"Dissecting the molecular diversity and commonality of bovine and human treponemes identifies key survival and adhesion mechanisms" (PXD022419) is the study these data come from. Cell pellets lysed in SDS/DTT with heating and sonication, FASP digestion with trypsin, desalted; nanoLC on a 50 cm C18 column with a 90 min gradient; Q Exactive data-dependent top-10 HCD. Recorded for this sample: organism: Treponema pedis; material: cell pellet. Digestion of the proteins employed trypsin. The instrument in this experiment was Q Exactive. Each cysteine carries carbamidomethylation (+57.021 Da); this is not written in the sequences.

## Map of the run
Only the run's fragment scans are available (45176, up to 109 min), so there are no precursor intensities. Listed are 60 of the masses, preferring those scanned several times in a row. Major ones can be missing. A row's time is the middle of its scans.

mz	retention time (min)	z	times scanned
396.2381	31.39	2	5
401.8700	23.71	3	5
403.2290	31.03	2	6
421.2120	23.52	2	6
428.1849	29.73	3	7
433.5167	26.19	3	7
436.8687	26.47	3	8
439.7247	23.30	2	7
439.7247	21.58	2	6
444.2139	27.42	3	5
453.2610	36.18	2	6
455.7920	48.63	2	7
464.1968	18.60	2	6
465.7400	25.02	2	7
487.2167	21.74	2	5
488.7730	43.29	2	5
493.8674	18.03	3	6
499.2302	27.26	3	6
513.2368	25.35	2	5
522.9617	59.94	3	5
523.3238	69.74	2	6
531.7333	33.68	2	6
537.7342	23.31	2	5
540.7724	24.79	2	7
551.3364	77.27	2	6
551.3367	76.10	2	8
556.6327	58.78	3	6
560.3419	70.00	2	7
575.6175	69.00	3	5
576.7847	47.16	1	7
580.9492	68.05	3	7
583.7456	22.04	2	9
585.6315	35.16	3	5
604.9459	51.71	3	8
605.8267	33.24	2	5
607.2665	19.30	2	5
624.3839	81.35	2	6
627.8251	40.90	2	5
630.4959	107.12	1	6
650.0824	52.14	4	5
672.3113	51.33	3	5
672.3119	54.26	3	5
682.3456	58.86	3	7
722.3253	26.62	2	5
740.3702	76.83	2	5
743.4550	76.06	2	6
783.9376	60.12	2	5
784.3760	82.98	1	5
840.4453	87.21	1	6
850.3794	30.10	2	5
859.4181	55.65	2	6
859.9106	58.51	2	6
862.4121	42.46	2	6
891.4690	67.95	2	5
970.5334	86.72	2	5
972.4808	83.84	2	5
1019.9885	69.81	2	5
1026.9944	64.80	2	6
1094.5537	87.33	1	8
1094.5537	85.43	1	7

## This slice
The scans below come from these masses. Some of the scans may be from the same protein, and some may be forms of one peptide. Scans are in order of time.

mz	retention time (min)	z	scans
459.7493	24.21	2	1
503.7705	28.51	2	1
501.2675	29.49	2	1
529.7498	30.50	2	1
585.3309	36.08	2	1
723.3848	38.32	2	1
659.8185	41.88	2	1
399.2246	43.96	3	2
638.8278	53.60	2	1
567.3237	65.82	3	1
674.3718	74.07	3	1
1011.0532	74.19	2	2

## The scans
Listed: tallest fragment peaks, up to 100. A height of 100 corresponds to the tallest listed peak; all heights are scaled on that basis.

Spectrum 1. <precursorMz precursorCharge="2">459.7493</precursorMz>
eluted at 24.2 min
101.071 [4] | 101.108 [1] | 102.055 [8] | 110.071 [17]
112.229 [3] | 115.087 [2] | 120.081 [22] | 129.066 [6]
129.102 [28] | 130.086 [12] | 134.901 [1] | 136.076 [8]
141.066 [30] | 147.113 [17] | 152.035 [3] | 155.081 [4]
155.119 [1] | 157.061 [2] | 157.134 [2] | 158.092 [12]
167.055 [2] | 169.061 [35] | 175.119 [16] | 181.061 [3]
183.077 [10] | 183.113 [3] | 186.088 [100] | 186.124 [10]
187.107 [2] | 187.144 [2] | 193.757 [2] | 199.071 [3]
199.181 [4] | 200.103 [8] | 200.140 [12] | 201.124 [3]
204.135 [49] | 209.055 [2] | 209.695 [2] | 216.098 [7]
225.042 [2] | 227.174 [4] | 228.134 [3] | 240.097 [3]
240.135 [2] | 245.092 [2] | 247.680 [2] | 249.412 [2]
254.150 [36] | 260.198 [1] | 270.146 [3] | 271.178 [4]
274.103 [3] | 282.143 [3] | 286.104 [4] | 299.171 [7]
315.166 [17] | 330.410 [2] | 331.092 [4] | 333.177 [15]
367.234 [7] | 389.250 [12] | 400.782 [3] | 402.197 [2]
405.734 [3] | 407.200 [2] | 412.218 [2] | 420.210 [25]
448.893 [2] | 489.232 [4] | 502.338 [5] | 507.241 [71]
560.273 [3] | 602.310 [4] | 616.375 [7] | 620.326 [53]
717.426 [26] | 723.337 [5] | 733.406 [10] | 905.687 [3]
Peak assignments: [(147.113, "y1"), (204.135, "y2"), (333.177, "y3"), (420.210, "y4"), (507.241, "y5"), (620.326, "y6"), (733.406, "y7"), (186.088, "b2"), (299.171, "b3"), (129.102, "y1-18"), (130.086, "y1-17"), (186.124, "y2-18"), (187.107, "y2-17"), (315.166, "y3-18"), (402.197, "y4-18"), (489.232, "y5-18"), (602.310, "y6-18"), (169.061, "b2-17"), (282.143, "b3-17"), (158.092, "a2"), (271.178, "a3"), (183.113, "LS-18 internal"), (199.181, "IL-28 internal"), (200.140, "NI-28 internal"), (201.124, "LS internal"), (227.174, "IL internal"), (228.134, "NI internal"), (274.103, "SEG internal"), (101.108, "K immonium"), (102.055, "E immonium")]
Sequence: ANILSSEGK
Match probability: 0.99

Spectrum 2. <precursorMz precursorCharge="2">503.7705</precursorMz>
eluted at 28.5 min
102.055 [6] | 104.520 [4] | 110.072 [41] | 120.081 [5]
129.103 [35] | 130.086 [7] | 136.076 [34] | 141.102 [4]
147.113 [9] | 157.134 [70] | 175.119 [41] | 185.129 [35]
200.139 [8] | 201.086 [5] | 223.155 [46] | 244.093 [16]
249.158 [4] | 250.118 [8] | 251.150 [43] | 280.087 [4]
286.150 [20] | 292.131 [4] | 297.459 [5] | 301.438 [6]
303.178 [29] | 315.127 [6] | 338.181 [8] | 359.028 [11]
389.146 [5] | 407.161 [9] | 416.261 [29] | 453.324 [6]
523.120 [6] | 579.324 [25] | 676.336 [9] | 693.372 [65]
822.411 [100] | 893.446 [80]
Peak assignments: [(175.119, "y1"), (303.178, "y2"), (416.261, "y3"), (579.324, "y4"), (693.372, "y5"), (822.411, "y6"), (893.446, "y7"), (185.129, "b2"), (286.150, "y2-17"), (676.336, "y5-17"), (157.134, "a2"), (201.086, "AE internal"), (244.093, "EN internal"), (315.127, "AEN internal"), (102.055, "E immonium"), (136.076, "Y immonium")]
Sequence: LAENYIQR
Match probability: 0.99

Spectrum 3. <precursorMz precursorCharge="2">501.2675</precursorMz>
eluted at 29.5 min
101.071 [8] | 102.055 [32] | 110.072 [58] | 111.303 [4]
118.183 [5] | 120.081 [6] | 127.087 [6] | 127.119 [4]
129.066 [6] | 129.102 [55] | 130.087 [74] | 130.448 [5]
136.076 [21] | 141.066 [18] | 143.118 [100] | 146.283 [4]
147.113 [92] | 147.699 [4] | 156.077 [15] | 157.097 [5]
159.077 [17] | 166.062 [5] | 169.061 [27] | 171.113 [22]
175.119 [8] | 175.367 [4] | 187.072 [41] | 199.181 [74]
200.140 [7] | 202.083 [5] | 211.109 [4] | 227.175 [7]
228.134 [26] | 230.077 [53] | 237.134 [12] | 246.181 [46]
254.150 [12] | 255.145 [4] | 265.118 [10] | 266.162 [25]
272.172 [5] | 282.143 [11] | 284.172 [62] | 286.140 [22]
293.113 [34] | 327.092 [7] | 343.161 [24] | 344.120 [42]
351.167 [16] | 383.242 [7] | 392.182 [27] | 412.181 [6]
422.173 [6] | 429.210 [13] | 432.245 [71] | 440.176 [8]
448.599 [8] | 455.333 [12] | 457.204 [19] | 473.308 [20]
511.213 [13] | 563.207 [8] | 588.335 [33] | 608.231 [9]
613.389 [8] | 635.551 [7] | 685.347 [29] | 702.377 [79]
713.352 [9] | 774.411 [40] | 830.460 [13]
Peak assignments: [(147.113, "y1"), (246.181, "y2"), (473.308, "y4"), (588.335, "y5"), (702.377, "y6"), (187.072, "b2"), (129.102, "y1-18"), (130.087, "y1-17"), (685.347, "y6-17"), (169.061, "b2-18"), (282.143, "b3-18"), (511.213, "b5-18"), (102.055, "a1"), (159.077, "a2"), (343.161, "LND internal"), (344.120, "NDN internal"), (457.204, "LNDN internal")]
Sequence: EGLNDNIVK
Match probability: 0.95

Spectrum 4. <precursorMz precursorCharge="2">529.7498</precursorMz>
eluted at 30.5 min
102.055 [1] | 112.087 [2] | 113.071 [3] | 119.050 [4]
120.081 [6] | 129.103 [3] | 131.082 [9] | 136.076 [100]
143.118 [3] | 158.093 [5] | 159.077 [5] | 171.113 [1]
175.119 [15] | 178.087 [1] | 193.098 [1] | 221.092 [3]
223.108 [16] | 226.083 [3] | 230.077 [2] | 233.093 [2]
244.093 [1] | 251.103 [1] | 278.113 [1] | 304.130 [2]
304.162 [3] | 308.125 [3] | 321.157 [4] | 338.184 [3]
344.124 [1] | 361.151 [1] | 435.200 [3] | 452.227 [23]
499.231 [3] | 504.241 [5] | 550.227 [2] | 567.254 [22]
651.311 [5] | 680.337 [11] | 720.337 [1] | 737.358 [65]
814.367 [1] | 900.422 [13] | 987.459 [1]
Peak assignments: [(175.119, "y1"), (338.184, "y2"), (452.227, "y3"), (567.254, "y4"), (680.337, "y5"), (737.358, "y6"), (900.422, "y7"), (987.459, "y8"), (159.077, "b2"), (158.093, "y1-17"), (321.157, "y2-17"), (435.200, "y3-17"), (550.227, "y4-17"), (720.337, "y6-17"), (304.130, "b3-18"), (361.151, "b4-18"), (131.082, "a2"), (143.118, "GI-28 internal"), (171.113, "GI internal"), (193.098, "YG-28 internal"), (221.092, "YG internal"), (223.108, "SY-28 internal"), (230.077, "DN internal"), (233.093, "SY-18 internal"), (251.103, "SY internal"), (278.113, "NY internal"), (308.125, "SYG internal"), (112.087, "R-17 immonium"), (136.076, "Y immonium")]
Sequence: ASYGIDNYR
Match probability: 0.99

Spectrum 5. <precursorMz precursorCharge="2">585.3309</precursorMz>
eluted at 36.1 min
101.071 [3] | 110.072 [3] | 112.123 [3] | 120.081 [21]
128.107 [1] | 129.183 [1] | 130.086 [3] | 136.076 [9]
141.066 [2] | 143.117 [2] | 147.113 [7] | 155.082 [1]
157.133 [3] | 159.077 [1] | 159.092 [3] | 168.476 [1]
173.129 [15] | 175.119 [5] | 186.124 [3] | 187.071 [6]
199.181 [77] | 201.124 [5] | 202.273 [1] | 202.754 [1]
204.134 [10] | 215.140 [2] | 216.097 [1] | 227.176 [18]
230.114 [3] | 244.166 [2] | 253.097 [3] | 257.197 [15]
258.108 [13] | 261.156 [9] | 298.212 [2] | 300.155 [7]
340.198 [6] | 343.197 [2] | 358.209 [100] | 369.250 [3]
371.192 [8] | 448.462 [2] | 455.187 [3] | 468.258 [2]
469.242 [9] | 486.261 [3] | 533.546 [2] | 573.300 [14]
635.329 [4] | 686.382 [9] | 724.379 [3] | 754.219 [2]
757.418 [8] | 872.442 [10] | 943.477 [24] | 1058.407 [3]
Peak assignments: [(147.113, "y1"), (204.134, "y2"), (261.156, "y3"), (358.209, "y4"), (486.261, "y5"), (573.300, "y6"), (686.382, "y7"), (757.418, "y8"), (872.442, "y9"), (943.477, "y10"), (227.176, "b2"), (298.212, "b3"), (130.086, "y1-17"), (186.124, "y2-18"), (340.198, "y4-18"), (469.242, "y5-17"), (199.181, "a2"), (155.082, "PG internal"), (159.077, "AD-28 internal"), (173.129, "LS-28 internal"), (187.071, "AD internal"), (201.124, "LS internal"), (216.097, "SQ internal"), (258.108, "ADA internal"), (300.155, "IAD internal"), (371.192, "IADA internal"), (101.071, "Q immonium")]
Sequence: LIADALSQPGGK
Match probability: 0.99

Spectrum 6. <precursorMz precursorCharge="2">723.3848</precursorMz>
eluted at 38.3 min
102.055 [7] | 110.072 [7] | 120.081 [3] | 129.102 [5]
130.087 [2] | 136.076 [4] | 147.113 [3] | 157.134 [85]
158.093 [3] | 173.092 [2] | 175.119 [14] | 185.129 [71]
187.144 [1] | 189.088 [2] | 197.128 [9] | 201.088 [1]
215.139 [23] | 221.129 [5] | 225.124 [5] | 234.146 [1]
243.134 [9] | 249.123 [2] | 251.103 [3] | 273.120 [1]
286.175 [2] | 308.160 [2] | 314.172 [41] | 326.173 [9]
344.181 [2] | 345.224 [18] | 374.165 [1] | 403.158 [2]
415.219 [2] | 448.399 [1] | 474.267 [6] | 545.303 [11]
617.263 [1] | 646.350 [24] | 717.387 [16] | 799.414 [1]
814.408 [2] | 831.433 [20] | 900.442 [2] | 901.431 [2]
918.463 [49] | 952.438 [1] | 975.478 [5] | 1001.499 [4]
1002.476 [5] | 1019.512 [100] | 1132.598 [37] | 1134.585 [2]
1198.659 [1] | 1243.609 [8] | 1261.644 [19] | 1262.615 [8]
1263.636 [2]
Peak assignments: [(175.119, "y1"), (345.224, "y3"), (474.267, "y4"), (545.303, "y5"), (646.350, "y6"), (717.387, "y7"), (831.433, "y8"), (918.463, "y9"), (1019.512, "y10"), (1132.598, "y11"), (1261.644, "y12"), (185.129, "b2"), (314.172, "b3"), (158.093, "y1-17"), (814.408, "y8-17"), (901.431, "y9-17"), (1001.499, "y10-18"), (1002.476, "y10-17"), (157.134, "a2"), (286.175, "a3"), (173.092, "AT internal"), (187.144, "IT-28 internal"), (189.088, "TS internal"), (197.128, "IT-18 internal"), (201.088, "AE internal"), (215.139, "IT internal"), (225.124, "IE-18 internal"), (243.134, "IE internal"), (273.120, "SNA internal"), (326.173, "EIT-18 internal"), (344.181, "EIT internal"), (374.165, "TSNA internal"), (102.055, "E immonium")]
Sequence: AIEITSNATAEGLR
Match probability: 0.99

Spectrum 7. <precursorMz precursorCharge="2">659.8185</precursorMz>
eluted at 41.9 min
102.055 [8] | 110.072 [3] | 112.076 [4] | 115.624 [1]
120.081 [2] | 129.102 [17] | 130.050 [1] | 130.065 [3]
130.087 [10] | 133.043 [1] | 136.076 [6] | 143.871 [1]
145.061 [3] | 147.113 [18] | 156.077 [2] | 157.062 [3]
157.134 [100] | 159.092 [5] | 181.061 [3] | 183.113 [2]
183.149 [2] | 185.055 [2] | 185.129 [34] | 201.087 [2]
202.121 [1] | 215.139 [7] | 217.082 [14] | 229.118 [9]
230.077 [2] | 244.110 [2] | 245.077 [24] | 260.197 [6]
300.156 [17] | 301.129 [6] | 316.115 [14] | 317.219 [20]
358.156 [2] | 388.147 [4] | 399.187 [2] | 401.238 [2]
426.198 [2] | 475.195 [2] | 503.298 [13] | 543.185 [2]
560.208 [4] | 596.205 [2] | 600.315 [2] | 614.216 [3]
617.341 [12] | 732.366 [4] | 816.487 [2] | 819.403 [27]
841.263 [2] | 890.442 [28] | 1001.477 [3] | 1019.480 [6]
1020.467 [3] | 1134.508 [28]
Peak assignments: [(147.113, "y1"), (260.197, "y2"), (317.219, "y3"), (503.298, "y4"), (617.341, "y5"), (732.366, "y6"), (819.403, "y7"), (890.442, "y8"), (1019.480, "y9"), (1134.508, "y10"), (185.129, "b2"), (300.156, "b3"), (129.102, "y1-18"), (130.087, "y1-17"), (600.315, "y5-17"), (1001.477, "y9-18"), (157.134, "a2"), (201.087, "EA internal"), (217.082, "DE-28 internal"), (229.118, "LD internal"), (230.077, "DN internal"), (244.110, "WG internal"), (245.077, "DE internal"), (301.129, "NW internal"), (316.115, "DEA internal"), (388.147, "ASDN internal"), (102.055, "E immonium"), (159.092, "W immonium")]
Sequence: ALDEASDNWGIK
Match probability: 0.99

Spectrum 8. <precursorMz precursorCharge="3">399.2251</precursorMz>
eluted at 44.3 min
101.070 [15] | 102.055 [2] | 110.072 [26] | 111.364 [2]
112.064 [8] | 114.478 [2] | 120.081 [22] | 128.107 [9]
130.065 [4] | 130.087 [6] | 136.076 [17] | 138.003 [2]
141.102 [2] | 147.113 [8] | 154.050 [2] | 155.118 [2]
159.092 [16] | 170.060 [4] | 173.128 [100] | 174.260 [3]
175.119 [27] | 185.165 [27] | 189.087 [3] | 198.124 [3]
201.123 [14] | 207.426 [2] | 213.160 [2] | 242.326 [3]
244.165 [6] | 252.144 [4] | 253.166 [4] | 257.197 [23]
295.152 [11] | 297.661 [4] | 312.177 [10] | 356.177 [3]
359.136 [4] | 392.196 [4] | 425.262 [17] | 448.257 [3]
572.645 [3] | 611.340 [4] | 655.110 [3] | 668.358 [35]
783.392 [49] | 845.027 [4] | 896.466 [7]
Peak assignments: [(147.113, "y1"), (783.392, "y6"), (392.196, "y6^2"), (896.466, "y7"), (213.160, "b2"), (130.087, "y1-17"), (185.165, "a2"), (102.055, "E immonium"), (136.076, "Y immonium")]
Sequence: VLSLKDYETK
Match probability: 0.30

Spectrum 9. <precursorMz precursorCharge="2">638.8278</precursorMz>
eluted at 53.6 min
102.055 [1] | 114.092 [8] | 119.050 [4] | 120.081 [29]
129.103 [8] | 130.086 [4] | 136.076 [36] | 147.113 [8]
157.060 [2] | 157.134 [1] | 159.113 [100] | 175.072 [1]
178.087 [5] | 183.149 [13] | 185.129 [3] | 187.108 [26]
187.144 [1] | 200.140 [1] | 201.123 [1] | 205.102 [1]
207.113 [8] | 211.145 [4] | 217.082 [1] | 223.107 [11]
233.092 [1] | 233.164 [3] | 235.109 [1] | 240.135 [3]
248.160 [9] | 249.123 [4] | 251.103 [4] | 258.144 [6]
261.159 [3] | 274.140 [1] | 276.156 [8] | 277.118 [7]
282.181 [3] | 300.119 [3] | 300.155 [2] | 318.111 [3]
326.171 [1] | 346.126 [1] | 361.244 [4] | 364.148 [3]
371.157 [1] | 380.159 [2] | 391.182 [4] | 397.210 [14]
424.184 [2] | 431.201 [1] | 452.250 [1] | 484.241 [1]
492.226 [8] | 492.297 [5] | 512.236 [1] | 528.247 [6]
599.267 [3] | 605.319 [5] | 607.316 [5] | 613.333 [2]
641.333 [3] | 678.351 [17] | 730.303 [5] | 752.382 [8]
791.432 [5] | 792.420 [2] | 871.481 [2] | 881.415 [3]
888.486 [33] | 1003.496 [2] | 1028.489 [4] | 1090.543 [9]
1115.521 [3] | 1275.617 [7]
Peak assignments: [(147.113, "y1"), (248.160, "y2"), (361.244, "y3"), (607.316, "y5"), (678.351, "y6"), (791.432, "y7"), (888.486, "y8"), (1090.543, "y10"), (187.108, "b2"), (274.140, "b3"), (129.103, "y1-18"), (130.086, "y1-17"), (371.157, "b4-18"), (159.113, "a2"), (157.134, "IA-28 internal"), (183.149, "PI-28 internal"), (185.129, "IA internal"), (211.145, "PI internal"), (282.181, "PIA internal"), (300.119, "SDP internal"), (300.155, "IAD internal"), (318.111, "ADM internal"), (326.171, "DPI internal"), (397.210, "DPIA internal"), (528.247, "PIADM internal"), (641.333, "PIADML internal")]
Sequence: SVSDPIADMLTK
Match probability: 0.99
Looks chimeric with: YSFEFLTDEK (2+), giving b2 251.103, y2 276.156, y3 391.182, y5 605.319, y6 752.382, y8 1028.489, y9 1115.521

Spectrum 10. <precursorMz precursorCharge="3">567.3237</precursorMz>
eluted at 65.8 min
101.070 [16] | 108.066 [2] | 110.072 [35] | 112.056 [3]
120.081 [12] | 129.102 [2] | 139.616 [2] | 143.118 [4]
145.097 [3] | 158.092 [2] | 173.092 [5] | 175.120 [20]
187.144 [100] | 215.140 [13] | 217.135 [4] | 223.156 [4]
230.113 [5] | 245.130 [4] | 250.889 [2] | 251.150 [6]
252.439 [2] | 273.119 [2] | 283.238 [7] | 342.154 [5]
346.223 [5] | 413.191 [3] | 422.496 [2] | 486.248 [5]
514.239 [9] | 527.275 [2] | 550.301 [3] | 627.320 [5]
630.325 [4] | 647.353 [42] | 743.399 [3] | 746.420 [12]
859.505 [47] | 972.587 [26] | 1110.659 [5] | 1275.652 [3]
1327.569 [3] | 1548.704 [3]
Peak assignments: [(175.120, "y1"), (550.301, "y4"), (647.353, "y5"), (746.420, "y6"), (859.505, "y7"), (972.587, "y8"), (215.140, "b2"), (158.092, "y1-17"), (273.119, "y2-17"), (630.325, "y5-17"), (187.144, "a2"), (145.097, "TA-28 internal"), (173.092, "TA internal"), (217.135, "PF-28 internal"), (223.156, "HI-28 internal"), (230.113, "TAG internal"), (245.130, "PF internal"), (251.150, "HI internal"), (342.154, "GFH internal"), (413.191, "AGFH internal"), (110.072, "H immonium"), (120.081, "F immonium")]
Sequence: TLTAGFHILVPFIDR
Match probability: 0.99

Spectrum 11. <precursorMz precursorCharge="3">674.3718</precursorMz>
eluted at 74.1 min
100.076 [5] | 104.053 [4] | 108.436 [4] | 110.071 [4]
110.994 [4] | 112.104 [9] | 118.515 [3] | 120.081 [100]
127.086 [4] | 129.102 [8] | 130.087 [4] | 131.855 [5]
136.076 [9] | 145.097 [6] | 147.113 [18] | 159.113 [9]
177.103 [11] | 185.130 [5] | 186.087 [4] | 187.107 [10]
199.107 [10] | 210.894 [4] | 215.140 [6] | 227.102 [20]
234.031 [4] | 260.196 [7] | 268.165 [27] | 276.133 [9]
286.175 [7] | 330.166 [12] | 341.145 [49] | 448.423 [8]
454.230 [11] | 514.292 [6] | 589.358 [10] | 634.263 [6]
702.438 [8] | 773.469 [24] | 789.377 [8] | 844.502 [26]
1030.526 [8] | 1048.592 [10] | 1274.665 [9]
Peak assignments: [(147.113, "y1"), (260.196, "y2"), (589.358, "y5"), (702.438, "y6"), (773.469, "y7"), (844.502, "y8"), (1048.592, "y10"), (187.107, "b2"), (286.175, "b3"), (789.377, "b7"), (1030.526, "b10"), (129.102, "y1-18"), (130.087, "y1-17"), (268.165, "b3-18"), (159.113, "a2"), (185.130, "IA internal"), (199.107, "PE-28 internal"), (215.140, "LT internal"), (227.102, "PE internal"), (276.133, "AGF internal"), (330.166, "LTD internal"), (341.145, "PEN internal"), (454.230, "PENI internal"), (120.081, "F immonium"), (136.076, "Y immonium")]
Sequence: VSVYPENIAGFAALTDIIK
Match probability: 0.99

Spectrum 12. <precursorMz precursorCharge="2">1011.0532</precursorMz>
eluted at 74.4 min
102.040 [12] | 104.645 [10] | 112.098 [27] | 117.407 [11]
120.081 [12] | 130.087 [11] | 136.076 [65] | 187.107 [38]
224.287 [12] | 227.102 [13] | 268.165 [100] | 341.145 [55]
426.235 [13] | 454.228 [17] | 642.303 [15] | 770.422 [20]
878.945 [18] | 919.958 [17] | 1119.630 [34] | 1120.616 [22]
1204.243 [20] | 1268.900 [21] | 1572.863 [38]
Peak assignments: [(1119.630, "y11"), (1572.863, "y15"), (187.107, "b2"), (130.087, "y1-17"), (268.165, "b3-18"), (227.102, "PE internal"), (341.145, "PEN internal"), (454.228, "PENI internal"), (120.081, "F immonium"), (136.076, "Y immonium")]
Sequence: VSVYPENIAGFAALTDIIK
Match probability: 0.60

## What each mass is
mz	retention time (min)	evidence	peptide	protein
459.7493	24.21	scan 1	ANILSSEGK	Band 7 protein (S5ZT26)
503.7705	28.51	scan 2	LAENYIQR	Band 7 protein (S5ZT26)
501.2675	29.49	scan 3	EGLNDNIVK	Band 7 protein (S5ZT26)
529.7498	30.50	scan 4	ASYGIDNYR	Band 7 protein (S5ZT26)
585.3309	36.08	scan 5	LIADALSQPGGK	Band 7 protein (S5ZT26)
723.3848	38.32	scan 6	AIEITSNATAEGLR	Band 7 protein (S5ZT26)
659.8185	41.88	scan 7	ALDEASDNWGIK	Band 7 protein (S5ZT26)
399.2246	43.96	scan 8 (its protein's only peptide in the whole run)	VLSLKDYETK (only a guess)	Diguanylate cyclase (GGDEF)-like protein (A0A7W8G8V1), if the peptide is right (rests on one peptide)
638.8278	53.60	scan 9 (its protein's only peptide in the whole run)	SVSDPIADMLTK	a variant or close relative of rpsH (rests on one peptide)
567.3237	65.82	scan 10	TLTAGFHILVPFIDR	Band 7 protein (S5ZT26)
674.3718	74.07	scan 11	VSVYPENIAGFAALTDIIK	Band 7 protein (S5ZT26)
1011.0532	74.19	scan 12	VSVYPENIAGFAALTDIIK (uncertain)	Band 7 protein (S5ZT26), if the peptide is right

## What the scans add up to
- Scans 1, 2, 3, 4, 5, 6, 7, 10 and 11: 9 peptides of Band 7 protein (TPE_0774, S5ZT26, Treponema pedis). These scans cover residues 39-53, 96-104, 132-152, 183-191, 227-252, 259-266 and 276-294 of its 309 residues. Scan 12 may belong here too.